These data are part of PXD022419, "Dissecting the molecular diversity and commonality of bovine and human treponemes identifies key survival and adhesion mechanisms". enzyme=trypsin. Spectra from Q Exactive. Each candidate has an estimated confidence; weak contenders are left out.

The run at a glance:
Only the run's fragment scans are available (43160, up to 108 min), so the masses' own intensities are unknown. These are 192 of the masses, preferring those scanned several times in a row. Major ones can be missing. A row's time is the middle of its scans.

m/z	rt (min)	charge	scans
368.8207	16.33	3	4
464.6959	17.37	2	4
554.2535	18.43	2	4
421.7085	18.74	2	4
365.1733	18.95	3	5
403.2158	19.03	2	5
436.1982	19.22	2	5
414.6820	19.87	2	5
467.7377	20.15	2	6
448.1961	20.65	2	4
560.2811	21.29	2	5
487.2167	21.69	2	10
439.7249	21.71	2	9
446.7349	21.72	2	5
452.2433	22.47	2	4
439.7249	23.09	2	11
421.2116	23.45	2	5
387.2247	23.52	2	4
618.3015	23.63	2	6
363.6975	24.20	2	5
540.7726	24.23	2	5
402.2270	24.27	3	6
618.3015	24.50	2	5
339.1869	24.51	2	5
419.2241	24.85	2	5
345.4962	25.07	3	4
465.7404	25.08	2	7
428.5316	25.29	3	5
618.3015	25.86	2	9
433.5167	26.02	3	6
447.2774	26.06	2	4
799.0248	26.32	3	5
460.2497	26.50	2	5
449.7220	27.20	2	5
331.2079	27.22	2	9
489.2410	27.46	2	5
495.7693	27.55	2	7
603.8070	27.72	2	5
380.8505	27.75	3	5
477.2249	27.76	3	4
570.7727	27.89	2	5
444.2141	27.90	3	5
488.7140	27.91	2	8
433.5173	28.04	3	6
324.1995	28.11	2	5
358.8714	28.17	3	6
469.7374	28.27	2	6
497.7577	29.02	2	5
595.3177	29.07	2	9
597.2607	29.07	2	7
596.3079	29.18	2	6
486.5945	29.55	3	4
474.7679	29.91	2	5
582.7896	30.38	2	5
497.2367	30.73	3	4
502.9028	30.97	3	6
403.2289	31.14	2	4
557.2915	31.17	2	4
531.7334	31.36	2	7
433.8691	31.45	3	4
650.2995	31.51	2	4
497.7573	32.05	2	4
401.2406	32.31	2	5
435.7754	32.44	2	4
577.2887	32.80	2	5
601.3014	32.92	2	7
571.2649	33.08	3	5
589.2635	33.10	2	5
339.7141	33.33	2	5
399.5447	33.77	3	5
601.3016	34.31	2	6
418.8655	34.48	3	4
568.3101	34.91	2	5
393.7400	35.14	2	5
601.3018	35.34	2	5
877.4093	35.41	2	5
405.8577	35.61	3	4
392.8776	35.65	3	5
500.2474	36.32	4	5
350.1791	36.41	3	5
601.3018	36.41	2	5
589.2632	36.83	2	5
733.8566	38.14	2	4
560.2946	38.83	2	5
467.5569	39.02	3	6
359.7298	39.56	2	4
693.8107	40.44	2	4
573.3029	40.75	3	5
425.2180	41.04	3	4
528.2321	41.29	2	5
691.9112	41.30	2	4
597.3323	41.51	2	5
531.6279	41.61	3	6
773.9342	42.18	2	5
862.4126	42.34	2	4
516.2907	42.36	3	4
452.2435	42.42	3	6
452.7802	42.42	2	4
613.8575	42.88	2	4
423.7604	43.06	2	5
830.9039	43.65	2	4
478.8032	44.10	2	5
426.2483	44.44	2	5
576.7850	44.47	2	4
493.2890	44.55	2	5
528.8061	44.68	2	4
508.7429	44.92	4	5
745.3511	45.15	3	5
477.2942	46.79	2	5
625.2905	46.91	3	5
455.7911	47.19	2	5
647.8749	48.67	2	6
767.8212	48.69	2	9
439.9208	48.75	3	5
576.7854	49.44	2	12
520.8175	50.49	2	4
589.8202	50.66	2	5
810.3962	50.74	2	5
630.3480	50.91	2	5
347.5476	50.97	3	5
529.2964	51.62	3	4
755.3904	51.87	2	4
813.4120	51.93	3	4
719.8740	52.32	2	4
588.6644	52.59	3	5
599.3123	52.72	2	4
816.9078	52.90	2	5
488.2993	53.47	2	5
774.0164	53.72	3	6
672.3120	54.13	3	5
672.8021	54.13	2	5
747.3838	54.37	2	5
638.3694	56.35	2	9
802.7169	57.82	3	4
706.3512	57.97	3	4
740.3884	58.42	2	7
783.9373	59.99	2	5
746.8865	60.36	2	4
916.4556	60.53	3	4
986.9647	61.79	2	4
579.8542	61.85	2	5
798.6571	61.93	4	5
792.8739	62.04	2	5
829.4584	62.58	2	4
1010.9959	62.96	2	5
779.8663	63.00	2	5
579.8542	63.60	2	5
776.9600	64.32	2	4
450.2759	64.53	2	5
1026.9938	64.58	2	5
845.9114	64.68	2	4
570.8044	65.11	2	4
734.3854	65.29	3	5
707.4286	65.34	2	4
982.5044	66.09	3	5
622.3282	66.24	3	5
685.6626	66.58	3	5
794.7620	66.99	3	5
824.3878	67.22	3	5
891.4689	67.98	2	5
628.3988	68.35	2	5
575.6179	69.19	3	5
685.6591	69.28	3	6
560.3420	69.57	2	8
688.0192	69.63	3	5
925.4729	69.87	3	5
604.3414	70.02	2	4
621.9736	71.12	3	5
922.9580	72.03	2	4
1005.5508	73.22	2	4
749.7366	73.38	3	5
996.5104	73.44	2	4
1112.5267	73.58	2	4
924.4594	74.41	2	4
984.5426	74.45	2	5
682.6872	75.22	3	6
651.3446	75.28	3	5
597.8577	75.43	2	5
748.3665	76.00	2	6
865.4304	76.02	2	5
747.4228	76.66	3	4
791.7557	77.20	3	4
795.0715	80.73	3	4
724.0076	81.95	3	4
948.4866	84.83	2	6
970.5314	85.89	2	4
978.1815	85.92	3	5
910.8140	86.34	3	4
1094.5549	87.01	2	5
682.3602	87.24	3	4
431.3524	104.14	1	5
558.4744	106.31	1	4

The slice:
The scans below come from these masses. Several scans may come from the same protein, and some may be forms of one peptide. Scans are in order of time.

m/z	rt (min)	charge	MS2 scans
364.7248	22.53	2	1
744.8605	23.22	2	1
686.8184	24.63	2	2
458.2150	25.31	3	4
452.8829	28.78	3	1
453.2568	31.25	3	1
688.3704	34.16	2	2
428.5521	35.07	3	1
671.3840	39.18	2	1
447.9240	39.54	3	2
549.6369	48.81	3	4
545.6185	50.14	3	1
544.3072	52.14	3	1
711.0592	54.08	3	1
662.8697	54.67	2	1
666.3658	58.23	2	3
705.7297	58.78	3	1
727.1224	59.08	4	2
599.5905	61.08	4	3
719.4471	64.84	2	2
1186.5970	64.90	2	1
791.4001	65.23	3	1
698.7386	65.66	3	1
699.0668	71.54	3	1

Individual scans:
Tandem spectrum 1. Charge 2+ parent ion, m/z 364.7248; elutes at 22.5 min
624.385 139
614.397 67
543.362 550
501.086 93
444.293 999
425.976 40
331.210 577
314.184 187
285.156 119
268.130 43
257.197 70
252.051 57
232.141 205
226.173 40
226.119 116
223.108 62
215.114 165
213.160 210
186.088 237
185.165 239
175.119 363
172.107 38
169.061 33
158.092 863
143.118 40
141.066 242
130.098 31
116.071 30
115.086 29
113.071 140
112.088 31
Annotation: 175.12 is y1, 232.14 is y2, 331.21 is y3, 444.29 is y4, 543.36 is y5, 614.40 is y6, 186.09 is b2, 285.16 is b3, 215.11 is y2-NH3, 314.18 is y3-NH3, 169.06 is b2-NH3, 268.13 is b3-NH3, 158.09 is a2, 185.17 is int. VI-CO, 213.16 is int. VI, 112.09 is R-NH3 immonium
Peptide candidates:
* NAVIVGR | near certain, 99%

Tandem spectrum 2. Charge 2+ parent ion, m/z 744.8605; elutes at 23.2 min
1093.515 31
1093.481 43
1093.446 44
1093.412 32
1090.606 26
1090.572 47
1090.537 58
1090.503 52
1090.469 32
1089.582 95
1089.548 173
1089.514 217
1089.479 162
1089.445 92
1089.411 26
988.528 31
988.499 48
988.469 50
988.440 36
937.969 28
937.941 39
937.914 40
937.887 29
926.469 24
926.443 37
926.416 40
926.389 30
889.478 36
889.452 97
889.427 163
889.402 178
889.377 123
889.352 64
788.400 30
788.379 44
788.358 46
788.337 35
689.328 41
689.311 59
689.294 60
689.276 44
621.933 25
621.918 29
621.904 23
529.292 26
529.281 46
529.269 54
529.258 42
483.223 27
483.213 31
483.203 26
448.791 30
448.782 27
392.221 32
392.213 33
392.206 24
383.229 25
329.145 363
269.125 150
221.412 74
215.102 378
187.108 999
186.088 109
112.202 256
Annotation: 392.21 is y4, 529.27 is y5, 689.31 is y6, 788.38 is y7, 889.43 is y8, 988.50 is y9, 1089.55 is y10, 215.10 is b2, 329.15 is b3, 483.22 is b5-H2O, 187.11 is a2, 186.09 is int. NA
Peptide candidates:
* DVNATVTVC[Carbamidomethyl]HSGTK | near certain, 99%

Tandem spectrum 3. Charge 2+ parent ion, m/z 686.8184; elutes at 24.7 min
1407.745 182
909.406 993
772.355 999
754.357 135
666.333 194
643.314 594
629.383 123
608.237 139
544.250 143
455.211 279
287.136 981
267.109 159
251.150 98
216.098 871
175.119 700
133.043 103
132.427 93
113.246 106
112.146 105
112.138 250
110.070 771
Annotation: 175.12 is y1, 608.24 is y5, 216.10 is b2, 287.14 is b3, 666.33 is b6, 544.25 is y5-CH4SO, 643.31 is y6-CH4SO, 772.36 is y7-CH4SO, 251.15 is int. LH, 267.11 is int. HE, 110.07 is H immonium
Peptide candidates:
* TNALHEVGM[Oxidation]NDR | very likely, 90%

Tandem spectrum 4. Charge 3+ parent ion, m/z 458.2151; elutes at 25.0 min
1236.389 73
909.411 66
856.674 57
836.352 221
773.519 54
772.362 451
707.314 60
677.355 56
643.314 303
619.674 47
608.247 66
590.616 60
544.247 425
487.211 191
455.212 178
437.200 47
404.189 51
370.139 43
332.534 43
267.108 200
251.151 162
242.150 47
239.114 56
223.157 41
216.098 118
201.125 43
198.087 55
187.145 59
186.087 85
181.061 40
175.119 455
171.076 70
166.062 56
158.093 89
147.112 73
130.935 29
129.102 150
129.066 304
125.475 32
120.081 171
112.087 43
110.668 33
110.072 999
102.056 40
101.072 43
Same neutral mass as scan 3, at another charge and at about the same time. The peaks in common include that scan's b2, y1 and y5.
Annotation: 175.12 is y1, 404.19 is y3, 608.25 is y5, 707.31 is y6, 836.35 is y7, 487.21 is y8^2, 216.10 is b2, 158.09 is y1-NH3, 267.11 is y4-H2O^2, 544.25 is y5-CH4SO, 643.31 is y6-CH4SO, 772.36 is y7-CH4SO, 455.21 is y8-CH4SO^2, 198.09 is b2-H2O, 186.09 is int. NA, 223.16 is int. LH-CO, 251.15 is int. LH, 102.06 is E immonium, 110.07 is H immonium, 112.09 is R-NH3 immonium
Peptide candidates:
* TNALHEVGM[Oxidation]NDR | near certain, 99%

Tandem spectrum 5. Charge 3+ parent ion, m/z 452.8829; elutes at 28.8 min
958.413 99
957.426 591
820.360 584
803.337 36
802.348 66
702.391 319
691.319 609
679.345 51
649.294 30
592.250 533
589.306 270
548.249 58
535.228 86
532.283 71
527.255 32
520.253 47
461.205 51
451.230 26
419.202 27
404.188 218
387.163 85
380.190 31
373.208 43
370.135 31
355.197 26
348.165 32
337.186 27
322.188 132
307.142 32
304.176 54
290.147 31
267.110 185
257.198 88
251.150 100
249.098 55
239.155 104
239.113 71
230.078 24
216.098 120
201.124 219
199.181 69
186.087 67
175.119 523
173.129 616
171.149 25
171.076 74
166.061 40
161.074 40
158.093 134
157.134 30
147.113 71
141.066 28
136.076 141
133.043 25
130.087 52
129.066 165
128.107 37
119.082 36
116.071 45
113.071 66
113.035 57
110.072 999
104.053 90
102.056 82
Relative to scan 3, this peptide measures about 16.00 Da lighter. The peaks in common include that scan's b2 and y1. Shifted by that mass: scan 3's y5 to 592.25.
Annotation: 175.12 is y1, 290.15 is y2, 404.19 is y3, 535.23 is y4, 592.25 is y5, 691.32 is y6, 820.36 is y7, 957.43 is y8, 419.20 is y11^3, 216.10 is b2, 158.09 is y1-NH3, 387.16 is y3-NH3, 802.35 is y7-H2O, 803.34 is y7-NH3, 520.25 is b5-NH3, 649.29 is b6-NH3, 186.09 is int. NA, 230.08 is int. ND, 239.11 is int. HE-CO, 249.10 is int. HE-H2O, 251.15 is int. LH, 267.11 is int. HE, 322.19 is int. ALH, 380.19 is int. LHE, 451.23 is int. ALHE, 102.06 is E immonium, 104.05 is M immonium, 110.07 is H immonium
Peptide candidates:
* TNALHEVGMNDR | near certain, 99%

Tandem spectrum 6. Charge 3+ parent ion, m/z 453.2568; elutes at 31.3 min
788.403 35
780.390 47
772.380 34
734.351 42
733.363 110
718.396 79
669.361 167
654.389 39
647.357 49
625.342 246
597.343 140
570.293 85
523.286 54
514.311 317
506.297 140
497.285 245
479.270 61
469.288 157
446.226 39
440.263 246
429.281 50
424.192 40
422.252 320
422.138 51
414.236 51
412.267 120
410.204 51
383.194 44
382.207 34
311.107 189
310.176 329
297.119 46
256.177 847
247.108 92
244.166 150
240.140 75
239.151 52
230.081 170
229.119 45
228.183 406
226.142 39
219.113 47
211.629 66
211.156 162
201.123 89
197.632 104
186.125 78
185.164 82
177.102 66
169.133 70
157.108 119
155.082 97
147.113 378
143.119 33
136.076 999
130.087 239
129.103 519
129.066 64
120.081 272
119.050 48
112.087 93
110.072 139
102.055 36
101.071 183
Annotation: 147.11 is y1, 244.17 is y2, 429.28 is y4, 647.36 is y6, 718.40 is y7, 129.10 is y1-H2O, 130.09 is y1-NH3, 297.12 is b3-H2O, 410.20 is b4-H2O, 523.29 is b5-H2O, 101.07 is a1
Peptide candidates:
* QADILVAAM[Oxidation]GKPK | very likely, 90%

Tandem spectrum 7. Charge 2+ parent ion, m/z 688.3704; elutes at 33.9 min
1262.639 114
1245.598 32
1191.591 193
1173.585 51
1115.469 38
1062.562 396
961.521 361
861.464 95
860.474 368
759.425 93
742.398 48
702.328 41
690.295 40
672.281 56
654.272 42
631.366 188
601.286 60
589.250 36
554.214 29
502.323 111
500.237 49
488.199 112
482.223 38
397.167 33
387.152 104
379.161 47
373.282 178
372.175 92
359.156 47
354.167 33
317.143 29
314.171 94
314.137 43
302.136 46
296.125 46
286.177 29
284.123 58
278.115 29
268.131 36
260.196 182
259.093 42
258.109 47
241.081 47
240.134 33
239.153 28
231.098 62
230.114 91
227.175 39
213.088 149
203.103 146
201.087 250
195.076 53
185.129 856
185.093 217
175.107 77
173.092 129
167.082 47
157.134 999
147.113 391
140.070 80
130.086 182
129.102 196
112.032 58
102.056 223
Annotation: 147.11 is y1, 260.20 is y2, 373.28 is y3, 502.32 is y4, 631.37 is y5, 759.43 is y6, 860.47 is y7, 961.52 is y8, 1062.56 is y9, 1262.64 is y11, 185.13 is b2, 314.17 is b3, 129.10 is y1-H2O, 130.09 is y1-NH3, 742.40 is y6-NH3, 1173.59 is y10-H2O, 157.13 is a2, 286.18 is a3, 173.09 is int. AE-CO, 175.11 is int. TT-CO, 185.09 is int. TT-H2O, 201.09 is int. AE, 203.10 is int. TT, 213.09 is int. ET-H2O, 227.18 is int. LI, 230.11 is int. TQ, 231.10 is int. ET, 241.08 is int. EE-H2O, 258.11 is int. QE, 259.09 is int. EE, 284.12 is int. AET-H2O, 302.14 is int. AET, 354.17 is int. EEL-H2O, 359.16 is int. TQE, 372.18 is int. EEL, 387.15 is int. QEE, 488.20 is int. TQEE, 500.24 is int. QEEL, 102.06 is E immonium
Peptide candidates:
* LAETTTQEELIK | near certain, 99%

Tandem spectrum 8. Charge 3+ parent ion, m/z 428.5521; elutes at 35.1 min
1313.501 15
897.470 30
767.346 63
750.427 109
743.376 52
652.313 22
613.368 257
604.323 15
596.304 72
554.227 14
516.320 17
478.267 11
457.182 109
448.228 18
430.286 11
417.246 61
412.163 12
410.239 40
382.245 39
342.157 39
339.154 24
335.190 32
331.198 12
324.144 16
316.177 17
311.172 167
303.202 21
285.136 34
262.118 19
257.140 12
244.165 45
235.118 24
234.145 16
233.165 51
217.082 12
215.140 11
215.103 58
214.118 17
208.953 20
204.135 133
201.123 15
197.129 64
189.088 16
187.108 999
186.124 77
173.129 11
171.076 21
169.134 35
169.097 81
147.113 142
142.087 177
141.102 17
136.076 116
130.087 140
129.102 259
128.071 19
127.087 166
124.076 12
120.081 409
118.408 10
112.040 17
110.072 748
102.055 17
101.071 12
Annotation: 147.11 is y1, 204.14 is y2, 303.20 is y3, 417.25 is y4, 613.37 is y6, 750.43 is y7, 215.10 is b2, 129.10 is y1-H2O, 130.09 is y1-NH3, 186.12 is y2-H2O, 187.11 is a2, 169.13 is int. PV-CO, 197.13 is int. PV, 214.12 is int. VN, 235.12 is int. HP, 257.14 is int. FH-CO, 285.14 is int. FH, 311.17 is int. PVN, 342.16 is int. GFH, 410.24 is int. PVNV, 448.23 is int. HPVN, 457.18 is int. DGFH, 110.07 is H immonium, 120.08 is F immonium
Peptide candidates:
* DVDGFHPVNVGK | near certain, 99%

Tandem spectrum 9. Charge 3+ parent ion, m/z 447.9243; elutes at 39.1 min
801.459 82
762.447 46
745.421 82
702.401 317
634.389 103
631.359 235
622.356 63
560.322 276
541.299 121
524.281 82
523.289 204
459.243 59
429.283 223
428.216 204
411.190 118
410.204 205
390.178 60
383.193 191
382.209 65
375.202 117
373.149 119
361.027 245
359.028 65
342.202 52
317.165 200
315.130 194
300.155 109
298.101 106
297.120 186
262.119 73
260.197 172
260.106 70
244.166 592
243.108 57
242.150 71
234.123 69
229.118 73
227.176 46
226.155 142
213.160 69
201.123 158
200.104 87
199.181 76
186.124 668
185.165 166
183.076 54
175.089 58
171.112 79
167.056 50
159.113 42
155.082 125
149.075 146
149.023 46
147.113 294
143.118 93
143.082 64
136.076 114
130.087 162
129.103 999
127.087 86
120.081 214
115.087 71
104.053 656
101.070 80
Relative to scan 6, the neutral mass is about 16.00 Da lighter. Shared peaks include scan 6's y1, y2 and y4. Shifted by that mass: that scan's y6 to 631.36, y7 to 702.40.
Annotation: 147.11 is y1, 244.17 is y2, 429.28 is y4, 560.32 is y5, 631.36 is y6, 702.40 is y7, 801.46 is y8, 200.10 is b2, 315.13 is b3, 428.22 is b4, 541.30 is b5, 129.10 is y1-H2O, 130.09 is y1-NH3, 226.16 is y2-H2O, 183.08 is b2-NH3, 297.12 is b3-H2O, 298.10 is b3-NH3, 410.20 is b4-H2O, 411.19 is b4-NH3, 523.29 is b5-H2O, 622.36 is b6-H2O, 101.07 is a1, 115.09 is int. AA-CO, 143.08 is int. AA, 143.12 is int. VA-CO, 171.11 is int. VA, 185.17 is int. LV-CO, 186.12 is int. GK, 199.18 is int. IL-CO, 201.12 is int. DI-CO, 213.16 is int. LV, 227.18 is int. IL, 229.12 is int. DI, 242.15 is int. VAA, 260.11 is int. AMG, 300.16 is int. ADI, 317.17 is int. MGK, 342.20 is int. DIL, 104.05 is M immonium
Peptide candidates:
* QADILVAAMGKPK | near certain, 99%

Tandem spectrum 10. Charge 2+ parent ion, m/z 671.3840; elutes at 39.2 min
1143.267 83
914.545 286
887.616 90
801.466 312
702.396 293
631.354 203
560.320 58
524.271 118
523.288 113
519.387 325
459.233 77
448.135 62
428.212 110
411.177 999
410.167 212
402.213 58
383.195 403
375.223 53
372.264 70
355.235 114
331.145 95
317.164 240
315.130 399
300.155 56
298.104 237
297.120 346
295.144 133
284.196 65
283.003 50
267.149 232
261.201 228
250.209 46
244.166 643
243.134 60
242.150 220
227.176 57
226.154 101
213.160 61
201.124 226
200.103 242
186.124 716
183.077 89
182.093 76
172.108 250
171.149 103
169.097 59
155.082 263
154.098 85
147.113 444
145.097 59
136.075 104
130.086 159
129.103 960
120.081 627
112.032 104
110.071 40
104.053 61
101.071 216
The same neutral mass as scan 9, in a different charge state and at about the same time. The peaks in common include scan 9's b3, b4, y1, y2, y5, y6, y7 and y8.
Annotation: 147.11 is y1, 244.17 is y2, 372.26 is y3, 560.32 is y5, 631.35 is y6, 702.40 is y7, 801.47 is y8, 914.55 is y9, 200.10 is b2, 315.13 is b3, 428.21 is b4, 129.10 is y1-H2O, 130.09 is y1-NH3, 226.15 is y2-H2O, 355.24 is y3-NH3, 182.09 is b2-H2O, 183.08 is b2-NH3, 297.12 is b3-H2O, 298.10 is b3-NH3, 523.29 is b5-H2O, 524.27 is b5-NH3, 101.07 is a1, 172.11 is a2, 242.15 is int. VAA, 284.20 is int. LVA, 300.16 is int. ADI, 317.16 is int. MGK, 331.15 is int. AAMG, 104.05 is M immonium
Peptide candidates:
* QADILVAAMGKPK | near certain, 99%

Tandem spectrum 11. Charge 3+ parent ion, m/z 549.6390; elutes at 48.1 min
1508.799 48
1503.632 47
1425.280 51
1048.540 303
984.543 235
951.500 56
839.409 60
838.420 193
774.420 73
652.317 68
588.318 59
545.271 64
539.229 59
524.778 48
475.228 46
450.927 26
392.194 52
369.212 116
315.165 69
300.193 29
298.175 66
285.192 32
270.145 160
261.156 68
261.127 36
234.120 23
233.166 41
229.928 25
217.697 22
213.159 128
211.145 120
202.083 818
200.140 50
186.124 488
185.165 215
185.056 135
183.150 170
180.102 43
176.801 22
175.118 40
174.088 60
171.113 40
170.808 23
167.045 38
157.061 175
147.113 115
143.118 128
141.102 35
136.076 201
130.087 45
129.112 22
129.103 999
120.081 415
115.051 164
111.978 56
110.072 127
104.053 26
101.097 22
Annotation: 147.11 is y1, 261.16 is y2, 392.19 is y3, 539.23 is y4, 652.32 is y5, 838.42 is y7, 951.50 is y8, 1048.54 is y9, 524.78 is y9^2, 202.08 is b2, 315.17 is b3, 129.10 is y1-H2O, 130.09 is y1-NH3, 588.32 is y5-CH4SO, 774.42 is y7-CH4SO, 185.06 is b2-NH3, 174.09 is a2, 285.19 is int. VGK, 298.18 is int. PLS, 300.19 is int. LSV, 104.05 is M immonium
Peptide candidates:
* SNIVGKPLSVLM[Oxidation]MNK | very likely, 95%

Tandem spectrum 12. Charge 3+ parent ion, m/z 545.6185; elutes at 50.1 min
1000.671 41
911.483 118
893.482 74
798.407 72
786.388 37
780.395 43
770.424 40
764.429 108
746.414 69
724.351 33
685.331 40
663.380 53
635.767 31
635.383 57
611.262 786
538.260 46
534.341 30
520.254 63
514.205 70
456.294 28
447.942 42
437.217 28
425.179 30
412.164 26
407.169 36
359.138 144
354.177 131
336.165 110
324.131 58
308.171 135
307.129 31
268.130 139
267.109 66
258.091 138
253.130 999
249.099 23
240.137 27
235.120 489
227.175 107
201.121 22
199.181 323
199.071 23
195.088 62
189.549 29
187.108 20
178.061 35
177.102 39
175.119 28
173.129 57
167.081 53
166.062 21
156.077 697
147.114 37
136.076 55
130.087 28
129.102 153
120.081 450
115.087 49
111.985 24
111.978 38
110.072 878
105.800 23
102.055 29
Annotation: 156.08 is y1, 253.13 is y2, 354.18 is y3, 514.21 is y4, 611.26 is y5, 724.35 is y6, 227.18 is b2, 534.34 is b5, 663.38 is b6, 764.43 is b7, 911.48 is b8, 235.12 is y2-H2O, 336.17 is y3-H2O, 746.41 is b7-H2O, 893.48 is b8-H2O, 199.18 is a2, 635.38 is a6, 195.09 is int. GH, 249.10 is int. HE-H2O, 258.09 is int. PC[Carbamidomethyl], 267.11 is int. HE, 308.17 is int. LGH, 324.13 is int. GHE, 359.14 is int. PC[Carbamidomethyl]T, 425.18 is int. GHET, 437.22 is int. LGHE, 102.06 is E immonium, 110.07 is H immonium, 120.08 is F immonium
Peptide candidates:
* LLLGHETFIPC[Carbamidomethyl]TPH | near certain, 99%

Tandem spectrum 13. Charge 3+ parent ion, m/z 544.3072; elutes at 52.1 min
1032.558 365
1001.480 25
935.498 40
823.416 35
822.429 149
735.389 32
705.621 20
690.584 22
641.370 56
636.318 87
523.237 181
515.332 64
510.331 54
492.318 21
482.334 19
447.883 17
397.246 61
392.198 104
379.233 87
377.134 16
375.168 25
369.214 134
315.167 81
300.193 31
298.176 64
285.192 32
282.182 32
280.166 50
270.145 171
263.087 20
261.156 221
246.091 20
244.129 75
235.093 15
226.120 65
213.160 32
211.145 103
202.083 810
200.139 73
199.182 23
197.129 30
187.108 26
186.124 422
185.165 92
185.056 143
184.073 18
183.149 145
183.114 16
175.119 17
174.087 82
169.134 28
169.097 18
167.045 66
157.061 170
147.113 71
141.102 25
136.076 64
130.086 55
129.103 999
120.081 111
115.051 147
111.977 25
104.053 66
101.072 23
Compared with scan 11, this peptide measures about 16.00 Da lighter. Shared peaks include that scan's b2, b3, y1, y2 and y3. Shifted by that mass: that scan's y4 to 523.24, y5 to 636.32, y7 to 822.43, y8 to 935.50, y9 to 1032.56.
Annotation: 147.11 is y1, 261.16 is y2, 392.20 is y3, 523.24 is y4, 636.32 is y5, 735.39 is y6, 822.43 is y7, 935.50 is y8, 1032.56 is y9, 202.08 is b2, 315.17 is b3, 129.10 is y1-H2O, 130.09 is y1-NH3, 244.13 is y2-NH3, 375.17 is y3-NH3, 184.07 is b2-H2O, 185.06 is b2-NH3, 174.09 is a2, 169.10 is int. SV-H2O, 183.15 is int. PL-CO, 185.17 is int. IV-CO, 186.12 is int. GK, 187.11 is int. SV, 211.15 is int. PL, 213.16 is int. IV, 235.09 is int. MM-CO, 246.09 is int. MN, 263.09 is int. MM, 280.17 is int. PLS-H2O, 282.18 is int. LSV-H2O, 285.19 is int. VGK, 298.18 is int. PLS, 300.19 is int. LSV, 377.13 is int. MMN, 397.25 is int. PLSV, 510.33 is int. PLSVL, 641.37 is int. PLSVLM, 104.05 is M immonium
Peptide candidates:
* SNIVGKPLSVLMMNK | near certain, 99%

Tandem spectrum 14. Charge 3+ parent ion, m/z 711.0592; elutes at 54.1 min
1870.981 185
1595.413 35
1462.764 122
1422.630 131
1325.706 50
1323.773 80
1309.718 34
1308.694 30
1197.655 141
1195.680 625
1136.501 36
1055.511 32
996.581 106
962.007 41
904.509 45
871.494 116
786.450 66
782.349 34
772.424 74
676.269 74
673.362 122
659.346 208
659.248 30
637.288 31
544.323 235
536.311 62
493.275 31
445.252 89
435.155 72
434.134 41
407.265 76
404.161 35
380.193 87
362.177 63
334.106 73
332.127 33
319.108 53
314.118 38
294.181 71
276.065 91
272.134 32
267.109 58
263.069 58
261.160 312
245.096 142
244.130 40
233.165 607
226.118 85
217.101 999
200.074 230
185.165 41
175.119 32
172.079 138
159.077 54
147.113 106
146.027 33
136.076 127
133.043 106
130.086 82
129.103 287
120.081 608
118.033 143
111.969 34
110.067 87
Annotation: 175.12 is y1, 445.25 is y4, 544.32 is y5, 659.35 is y6, 772.42 is y7, 871.49 is y8, 1195.68 is y12, 1323.77 is y13, 261.16 is b2, 272.13 is y2-NH3, 233.17 is a2, 226.12 is int. PGA, 334.11 is int. ADM[Oxidation], 435.16 is int. TADM[Oxidation], 120.08 is F immonium
Peptide candidates:
* FITADM[Oxidation]IKPGAVVIDVGVNR | very likely, 90%

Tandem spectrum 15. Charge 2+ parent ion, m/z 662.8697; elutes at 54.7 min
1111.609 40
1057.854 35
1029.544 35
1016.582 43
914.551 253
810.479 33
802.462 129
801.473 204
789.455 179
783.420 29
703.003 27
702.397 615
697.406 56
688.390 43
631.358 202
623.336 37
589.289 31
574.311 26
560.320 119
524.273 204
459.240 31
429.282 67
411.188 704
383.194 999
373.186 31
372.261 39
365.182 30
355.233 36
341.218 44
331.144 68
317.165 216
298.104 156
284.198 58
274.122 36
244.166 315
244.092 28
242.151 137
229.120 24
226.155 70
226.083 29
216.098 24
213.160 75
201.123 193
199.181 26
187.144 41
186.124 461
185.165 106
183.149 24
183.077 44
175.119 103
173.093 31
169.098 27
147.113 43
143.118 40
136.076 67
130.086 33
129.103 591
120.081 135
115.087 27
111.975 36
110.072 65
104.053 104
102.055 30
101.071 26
Against scan 9, this peptide measures about 17.03 Da lighter. Recurring here: that scan's y1, y2, y4, y5, y6, y7 and y8. Shifted by that mass: that scan's b2 to 183.08, b3 to 298.10, b4 to 411.19, b5 to 524.27.
Annotation: 147.11 is y1, 244.17 is y2, 372.26 is y3, 429.28 is y4, 560.32 is y5, 631.36 is y6, 702.40 is y7, 801.47 is y8, 914.55 is y9, 183.08 is b2, 298.10 is b3, 411.19 is b4, 524.27 is b5, 623.34 is b6, 129.10 is y1-H2O, 130.09 is y1-NH3, 226.16 is y2-H2O, 355.23 is y3-NH3, 383.19 is a4, 185.17 is int. LV-CO, 186.12 is int. GK, 201.12 is int. DI-CO, 213.16 is int. LV, 229.12 is int. DI, 242.15 is int. VAA, 274.12 is int. AAM, 284.20 is int. LVA, 317.17 is int. MGK, 331.14 is int. AAMG, 101.07 is Q immonium, 104.05 is M immonium
Peptide candidates:
* [Gln->pyro-Glu]-QADILVAAMGKPK | near certain, 99%

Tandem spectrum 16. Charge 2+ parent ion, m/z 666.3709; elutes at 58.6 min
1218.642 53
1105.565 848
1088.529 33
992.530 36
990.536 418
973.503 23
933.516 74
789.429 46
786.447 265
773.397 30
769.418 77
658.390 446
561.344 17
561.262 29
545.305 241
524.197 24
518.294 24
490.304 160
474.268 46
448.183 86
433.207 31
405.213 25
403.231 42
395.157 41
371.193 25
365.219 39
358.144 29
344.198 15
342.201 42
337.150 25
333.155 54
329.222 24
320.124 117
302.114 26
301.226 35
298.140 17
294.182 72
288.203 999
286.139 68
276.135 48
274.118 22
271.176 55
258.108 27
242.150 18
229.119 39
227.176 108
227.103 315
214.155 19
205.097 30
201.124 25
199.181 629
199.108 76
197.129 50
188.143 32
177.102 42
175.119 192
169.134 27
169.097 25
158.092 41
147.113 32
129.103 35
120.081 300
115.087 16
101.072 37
Annotation: 175.12 is y1, 288.20 is y2, 403.23 is y3, 474.27 is y4, 545.31 is y5, 658.39 is y6, 786.45 is y7, 933.52 is y8, 990.54 is y9, 1105.57 is y10, 1218.64 is y11, 227.18 is b2, 342.20 is b3, 158.09 is y1-NH3, 271.18 is y2-NH3, 973.50 is y9-NH3, 1088.53 is y10-NH3, 769.42 is b7-H2O, 199.18 is a2, 177.10 is int. GF-CO, 201.12 is int. ID-CO, 205.10 is int. GF, 214.16 is int. QI-CO, 229.12 is int. ID, 242.15 is int. QI, 258.11 is int. AAD, 276.14 is int. FQ, 286.14 is int. IDG, 320.12 is int. DGF, 333.16 is int. GFQ, 371.19 is int. IAAD, 433.21 is int. IDGF, 448.18 is int. DGFQ, 101.07 is Q immonium, 120.08 is F immonium
Peptide candidates:
* IIDGFQIAADLR | near certain, 99%

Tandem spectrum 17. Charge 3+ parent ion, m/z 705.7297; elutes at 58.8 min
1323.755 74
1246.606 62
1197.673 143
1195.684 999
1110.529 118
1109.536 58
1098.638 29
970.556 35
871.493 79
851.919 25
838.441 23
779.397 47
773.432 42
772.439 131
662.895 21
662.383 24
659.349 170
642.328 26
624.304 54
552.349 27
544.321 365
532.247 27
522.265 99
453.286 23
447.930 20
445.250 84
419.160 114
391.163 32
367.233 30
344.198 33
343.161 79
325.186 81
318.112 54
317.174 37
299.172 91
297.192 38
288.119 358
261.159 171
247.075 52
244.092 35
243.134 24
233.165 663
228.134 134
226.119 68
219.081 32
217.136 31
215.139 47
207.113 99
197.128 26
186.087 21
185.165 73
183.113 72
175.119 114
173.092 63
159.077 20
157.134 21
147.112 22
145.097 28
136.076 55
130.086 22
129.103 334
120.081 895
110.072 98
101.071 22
Compared with scan 14, the neutral mass is about 15.99 Da lighter. The peaks in common include that scan's y1, y4, y5, y6, y7, y8, y12 and y13.
Annotation: 175.12 is y1, 445.25 is y4, 544.32 is y5, 659.35 is y6, 772.44 is y7, 871.49 is y8, 970.56 is y9, 1098.64 is y11, 1195.68 is y12, 1323.76 is y13, 662.38 is y13^2, 261.16 is b2, 642.33 is y6-NH3, 344.20 is b3-H2O, 233.17 is a2, 145.10 is int. TA-CO, 173.09 is int. TA, 197.13 is int. IT-H2O, 215.14 is int. IT, 219.08 is int. DM-CO, 226.12 is int. PGA, 228.13 is int. GAV, 247.08 is int. DM, 288.12 is int. TAD, 318.11 is int. ADM, 325.19 is int. PGAV, 419.16 is int. TADM, 120.08 is F immonium
Peptide candidates:
* FITADMIKPGAVVIDVGVNR | near certain, 99%

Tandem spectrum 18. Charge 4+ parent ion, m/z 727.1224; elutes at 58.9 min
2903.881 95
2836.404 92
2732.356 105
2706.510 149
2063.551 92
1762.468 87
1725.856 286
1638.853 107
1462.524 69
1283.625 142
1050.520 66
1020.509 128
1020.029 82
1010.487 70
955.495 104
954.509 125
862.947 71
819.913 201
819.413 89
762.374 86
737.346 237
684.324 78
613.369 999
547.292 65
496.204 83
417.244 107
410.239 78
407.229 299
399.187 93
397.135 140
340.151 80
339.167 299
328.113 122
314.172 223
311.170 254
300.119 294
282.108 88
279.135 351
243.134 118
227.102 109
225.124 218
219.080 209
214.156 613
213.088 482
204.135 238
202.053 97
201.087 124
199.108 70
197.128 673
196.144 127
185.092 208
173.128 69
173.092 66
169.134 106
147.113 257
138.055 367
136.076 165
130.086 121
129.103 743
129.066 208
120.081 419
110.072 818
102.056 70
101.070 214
Against scan 8, the neutral mass is about 1621.83 Da heavier. Recurring here: scan 8's y1, y2, y4 and y6.
Annotation: 147.11 is y1, 204.14 is y2, 417.24 is y4, 613.37 is y6, 954.51 is y9, 1283.63 is y12, 819.41 is y15^2, 862.95 is y16^2, 129.10 is y1-H2O, 130.09 is y1-NH3, 762.37 is y14-NH3^2, 225.12 is b2-NH3, 339.17 is b3-H2O, 340.15 is b3-NH3, 737.35 is b7-H2O, 1050.52 is b10-H2O, 101.07 is a1, 214.16 is a2, 282.11 is int. PDS-H2O, 300.12 is int. PDS, 311.17 is int. PVN, 314.17 is int. IEA, 328.11 is int. DPD, 399.19 is int. PDSV, 410.24 is int. PVNV, 102.06 is E immonium, 110.07 is H immonium, 120.08 is F immonium
Peptide candidates:
* QIDPDSVIEAISPEKDVDGFHPVNVGK | very likely, 90%

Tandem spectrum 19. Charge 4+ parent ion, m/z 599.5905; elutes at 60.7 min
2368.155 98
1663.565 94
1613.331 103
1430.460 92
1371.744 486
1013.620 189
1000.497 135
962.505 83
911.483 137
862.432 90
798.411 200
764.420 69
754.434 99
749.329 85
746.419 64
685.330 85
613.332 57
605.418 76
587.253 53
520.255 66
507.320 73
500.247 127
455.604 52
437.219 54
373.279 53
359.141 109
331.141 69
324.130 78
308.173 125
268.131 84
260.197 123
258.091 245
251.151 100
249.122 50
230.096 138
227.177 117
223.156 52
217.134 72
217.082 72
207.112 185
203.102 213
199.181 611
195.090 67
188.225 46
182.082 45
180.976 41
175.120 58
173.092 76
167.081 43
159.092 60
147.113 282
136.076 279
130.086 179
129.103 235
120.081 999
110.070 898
Relative to scan 12, this peptide measures about 760.50 Da heavier. The peaks in common include scan 12's b2, b7 and b8. Moved by the same mass: that scan's y2 to 1013.62 (y9 here), y5 to 1371.74 (y12 here).
Annotation: 147.11 is y1, 260.20 is y2, 373.28 is y3, 1013.62 is y9, 507.32 is y9^2, 1371.74 is y12, 227.18 is b2, 764.42 is b7, 911.48 is b8, 129.10 is y1-H2O, 130.09 is y1-NH3, 746.42 is b7-H2O, 199.18 is a2, 223.16 is int. IH-CO, 230.10 is int. PC[Carbamidomethyl]-CO, 249.12 is int. TF, 251.15 is int. IH, 258.09 is int. PC[Carbamidomethyl], 324.13 is int. GHE, 110.07 is H immonium, 120.08 is F immonium
Peptide candidates:
* LLLGHETFIPC[Carbamidomethyl]TPHGVIHLLK | very likely, 90%

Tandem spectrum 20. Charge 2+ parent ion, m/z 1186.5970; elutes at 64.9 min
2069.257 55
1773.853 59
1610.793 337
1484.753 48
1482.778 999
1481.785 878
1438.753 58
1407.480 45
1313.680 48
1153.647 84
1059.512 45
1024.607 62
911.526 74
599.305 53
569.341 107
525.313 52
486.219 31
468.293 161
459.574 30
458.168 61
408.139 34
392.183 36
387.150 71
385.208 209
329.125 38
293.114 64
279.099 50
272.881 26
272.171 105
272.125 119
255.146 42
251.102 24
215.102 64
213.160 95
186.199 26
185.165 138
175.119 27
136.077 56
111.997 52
Annotation: 175.12 is y1, 272.17 is y2, 468.29 is y4, 569.34 is y5, 911.53 is y9, 1024.61 is y10, 1153.65 is y11, 1313.68 is y12, 1481.79 is y14, 1610.79 is y15, 1773.85 is y16, 213.16 is b2, 385.21 is b4, 599.31 is b6, 1059.51 is b10, 255.15 is y2-NH3, 185.17 is a2, 215.10 is int. DV, 251.10 is int. DY-CO, 272.13 is int. VGD, 279.10 is int. DY, 293.11 is int. YE, 329.13 is int. PAC[Carbamidomethyl], 387.15 is int. GDVD, 408.14 is int. DYE, 458.17 is int. EPAC[Carbamidomethyl], 136.08 is Y immonium, 1482.78 is y14 isotope
Peptide candidates:
* LVGDVDYEPAC[Carbamidomethyl]EIASAITPVPR | near certain, 99%

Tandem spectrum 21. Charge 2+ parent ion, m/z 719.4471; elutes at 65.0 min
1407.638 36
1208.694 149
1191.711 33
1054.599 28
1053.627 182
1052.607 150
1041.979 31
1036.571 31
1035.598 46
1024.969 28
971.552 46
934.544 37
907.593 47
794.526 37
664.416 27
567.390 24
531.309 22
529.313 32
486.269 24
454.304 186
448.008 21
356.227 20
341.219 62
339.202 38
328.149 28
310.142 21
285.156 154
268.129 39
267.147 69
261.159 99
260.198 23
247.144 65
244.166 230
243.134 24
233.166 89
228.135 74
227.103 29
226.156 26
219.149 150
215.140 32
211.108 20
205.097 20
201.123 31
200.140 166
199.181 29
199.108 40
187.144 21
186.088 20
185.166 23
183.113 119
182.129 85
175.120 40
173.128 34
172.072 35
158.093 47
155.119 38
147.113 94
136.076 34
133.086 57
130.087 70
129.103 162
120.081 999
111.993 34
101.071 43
Annotation: 147.11 is y1, 244.17 is y2, 454.30 is y4, 567.39 is y5, 794.53 is y7, 907.59 is y8, 247.14 is b2, 129.10 is y1-H2O, 130.09 is y1-NH3, 226.16 is y2-H2O, 219.15 is a2, 172.07 is int. NG, 200.14 is int. VQ-CO, 228.14 is int. VQ, 285.16 is int. NGI, 339.20 is int. QLP, 341.22 is int. LVQ, 101.07 is Q immonium, 120.08 is F immonium
Peptide candidates:
* FVNGILVQLPLPK | near certain, 99%

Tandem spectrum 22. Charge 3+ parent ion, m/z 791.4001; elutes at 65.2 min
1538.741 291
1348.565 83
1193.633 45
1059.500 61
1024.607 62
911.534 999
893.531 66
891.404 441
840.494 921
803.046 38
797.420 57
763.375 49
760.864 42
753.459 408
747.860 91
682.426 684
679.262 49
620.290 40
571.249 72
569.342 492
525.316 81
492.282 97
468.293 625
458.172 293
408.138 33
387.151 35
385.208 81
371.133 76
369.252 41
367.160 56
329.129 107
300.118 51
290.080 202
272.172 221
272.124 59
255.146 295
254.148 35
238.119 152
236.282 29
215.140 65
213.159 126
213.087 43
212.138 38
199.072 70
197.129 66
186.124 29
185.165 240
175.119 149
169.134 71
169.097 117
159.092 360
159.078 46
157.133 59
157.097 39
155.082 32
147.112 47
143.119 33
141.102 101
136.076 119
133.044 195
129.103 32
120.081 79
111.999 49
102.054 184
The same neutral mass as scan 20, at another charge and at about the same time. Shared peaks include scan 20's b4, b10, y1, y2, y4, y5, y9 and y10.
Annotation: 175.12 is y1, 272.17 is y2, 186.12 is y3^2, 468.29 is y4, 569.34 is y5, 682.43 is y6, 753.46 is y7, 840.49 is y8, 911.53 is y9, 1024.61 is y10, 213.16 is b2, 385.21 is b4, 891.40 is b8, 1059.50 is b10, 1348.57 is b12, 255.15 is y2-NH3, 893.53 is y9-H2O, 185.17 is a2, 129.10 is int. VG-CO, 141.10 is int. PA-CO, 157.10 is int. VG, 159.08 is int. AS, 169.10 is int. PA, 169.13 is int. PV-CO, 197.13 is int. PV, 215.14 is int. IT, 272.12 is int. VGD, 290.08 is int. C[Carbamidomethyl]E, 329.13 is int. PAC[Carbamidomethyl], 387.15 is int. GDVD, 408.14 is int. DYE, 458.17 is int. EPAC[Carbamidomethyl], 102.05 is E immonium, 133.04 is C(cam) immonium, 136.08 is Y immonium
Peptide candidates:
* LVGDVDYEPAC[Carbamidomethyl]EIASAITPVPR | near certain, 99%

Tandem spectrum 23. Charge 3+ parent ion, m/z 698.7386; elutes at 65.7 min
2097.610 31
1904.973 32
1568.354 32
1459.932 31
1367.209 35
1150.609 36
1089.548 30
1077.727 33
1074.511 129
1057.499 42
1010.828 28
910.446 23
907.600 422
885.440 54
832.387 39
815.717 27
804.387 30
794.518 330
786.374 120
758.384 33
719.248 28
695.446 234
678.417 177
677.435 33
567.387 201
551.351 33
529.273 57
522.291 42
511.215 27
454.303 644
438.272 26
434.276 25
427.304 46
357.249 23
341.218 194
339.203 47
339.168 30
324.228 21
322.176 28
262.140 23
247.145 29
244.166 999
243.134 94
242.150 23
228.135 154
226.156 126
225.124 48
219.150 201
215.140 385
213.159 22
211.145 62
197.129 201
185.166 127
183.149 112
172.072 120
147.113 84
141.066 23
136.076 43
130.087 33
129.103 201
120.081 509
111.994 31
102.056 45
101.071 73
Against scan 21, this peptide measures about 656.31 Da heavier. Shared peaks include that scan's y1, y2, y4, y5, y7 and y8.
Annotation: 147.11 is y1, 244.17 is y2, 357.25 is y3, 454.30 is y4, 567.39 is y5, 695.45 is y6, 794.52 is y7, 907.60 is y8, 243.13 is b2, 804.39 is b7, 129.10 is y1-H2O, 130.09 is y1-NH3, 226.16 is y2-H2O, 678.42 is y6-NH3, 225.12 is b2-H2O, 339.17 is b3-H2O, 511.22 is b5-H2O, 786.37 is b7-H2O, 885.44 is b8-H2O, 1057.50 is b10-NH3, 102.06 is a1, 215.14 is a2, 172.07 is int. NG, 183.15 is int. LP-CO, 185.17 is int. LV-CO, 211.15 is int. LP, 213.16 is int. LV, 219.15 is int. FV-CO, 228.14 is int. LN, 242.15 is int. QL, 247.15 is int. FV, 324.23 is int. LPL, 339.20 is int. QLP, 341.22 is int. LVQ, 438.27 is int. VQLP, 101.07 is Q immonium, 120.08 is F immonium
Peptide candidates:
* ELNGDKFVNGILVQLPLPK | near certain, 99%

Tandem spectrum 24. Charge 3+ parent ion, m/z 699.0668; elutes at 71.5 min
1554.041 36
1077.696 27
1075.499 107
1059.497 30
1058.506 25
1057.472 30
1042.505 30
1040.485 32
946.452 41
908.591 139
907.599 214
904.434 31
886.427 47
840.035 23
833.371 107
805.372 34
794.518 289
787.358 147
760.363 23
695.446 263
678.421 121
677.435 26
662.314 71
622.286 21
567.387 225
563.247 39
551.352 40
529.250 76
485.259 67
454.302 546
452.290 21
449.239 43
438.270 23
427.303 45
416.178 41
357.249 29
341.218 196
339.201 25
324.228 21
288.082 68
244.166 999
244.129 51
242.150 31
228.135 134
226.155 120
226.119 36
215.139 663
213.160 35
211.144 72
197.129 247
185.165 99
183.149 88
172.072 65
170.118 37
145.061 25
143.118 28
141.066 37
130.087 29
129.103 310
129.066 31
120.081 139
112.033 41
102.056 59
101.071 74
Against scan 23, the neutral mass is about 0.98 Da heavier. Recurring here: scan 23's y2, y3, y4, y5, y6, y7 and y8. Shifted by that mass: that scan's b7 to 805.37.
Annotation: 244.17 is y2, 357.25 is y3, 454.30 is y4, 567.39 is y5, 695.45 is y6, 794.52 is y7, 907.60 is y8, 1077.70 is y10, 805.37 is b7, 904.43 is b8, 1075.50 is b10, 129.10 is y1-H2O, 130.09 is y1-NH3, 226.16 is y2-H2O, 678.42 is y6-NH3, 787.36 is b7-H2O, 886.43 is b8-H2O, 529.25 is b10-H2O^2, 102.06 is a1, 215.14 is a2, 172.07 is int. NG, 183.15 is int. LP-CO, 185.17 is int. LV-CO, 211.14 is int. LP, 213.16 is int. LV, 228.14 is int. VQ, 242.15 is int. QL, 244.13 is int. DK, 288.08 is int. N[Deamidated]GD, 324.23 is int. LPL, 339.20 is int. QLP, 341.22 is int. LVQ, 416.18 is int. N[Deamidated]GDK, 438.27 is int. VQLP, 452.29 is int. QLPL, 101.07 is Q immonium, 120.08 is F immonium
Peptide candidates:
* ELN[Deamidated]GDKFVNGILVQLPLPK | very likely, 90%

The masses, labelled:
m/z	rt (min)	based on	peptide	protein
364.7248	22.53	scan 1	NAVIVGR	folD
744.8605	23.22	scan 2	DVNATVTVC[Carbamidomethyl]HSGTK	folD
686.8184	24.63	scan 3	TNALHEVGM[Oxidation]NDR	folD
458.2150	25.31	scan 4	TNALHEVGM[Oxidation]NDR	folD
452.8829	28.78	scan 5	TNALHEVGMNDR	folD
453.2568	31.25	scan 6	QADILVAAM[Oxidation]GKPK	folD
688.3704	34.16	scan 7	LAETTTQEELIK	folD
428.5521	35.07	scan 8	DVDGFHPVNVGK	folD
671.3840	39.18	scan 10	QADILVAAMGKPK	folD
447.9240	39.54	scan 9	QADILVAAMGKPK	folD
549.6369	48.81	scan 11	SNIVGKPLSVLM[Oxidation]MNK	folD
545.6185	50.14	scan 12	LLLGHETFIPC[Carbamidomethyl]TPH	folD
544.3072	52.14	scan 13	SNIVGKPLSVLMMNK	folD
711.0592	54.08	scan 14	FITADM[Oxidation]IKPGAVVIDVGVNR	folD
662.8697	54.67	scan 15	[Gln->pyro-Glu]-QADILVAAMGKPK	folD
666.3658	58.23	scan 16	IIDGFQIAADLR	folD
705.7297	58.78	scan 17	FITADMIKPGAVVIDVGVNR	folD
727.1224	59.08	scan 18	QIDPDSVIEAISPEKDVDGFHPVNVGK	folD
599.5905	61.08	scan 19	LLLGHETFIPC[Carbamidomethyl]TPHGVIHLLK	folD
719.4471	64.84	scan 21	FVNGILVQLPLPK	folD
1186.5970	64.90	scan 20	LVGDVDYEPAC[Carbamidomethyl]EIASAITPVPR	folD
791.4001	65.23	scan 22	LVGDVDYEPAC[Carbamidomethyl]EIASAITPVPR	folD
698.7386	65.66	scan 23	ELNGDKFVNGILVQLPLPK	folD
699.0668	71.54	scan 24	ELN[Deamidated]GDKFVNGILVQLPLPK	folD

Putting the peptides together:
- Scans 1, 2, 3, 4, 5, 6, 7, 8, 9, 10, 11, 12, 13, 14, 15, 16, 17, 18, 19, 20, 21, 22, 23 and 24: 15 peptides of Bifunctional protein FolD (folD, S5ZWL1, Treponema pedis). These scans cover residues 5-16, 54-65, 69-80, 84-150, 160-195, 203-235 and 247-268 of its 293 residues.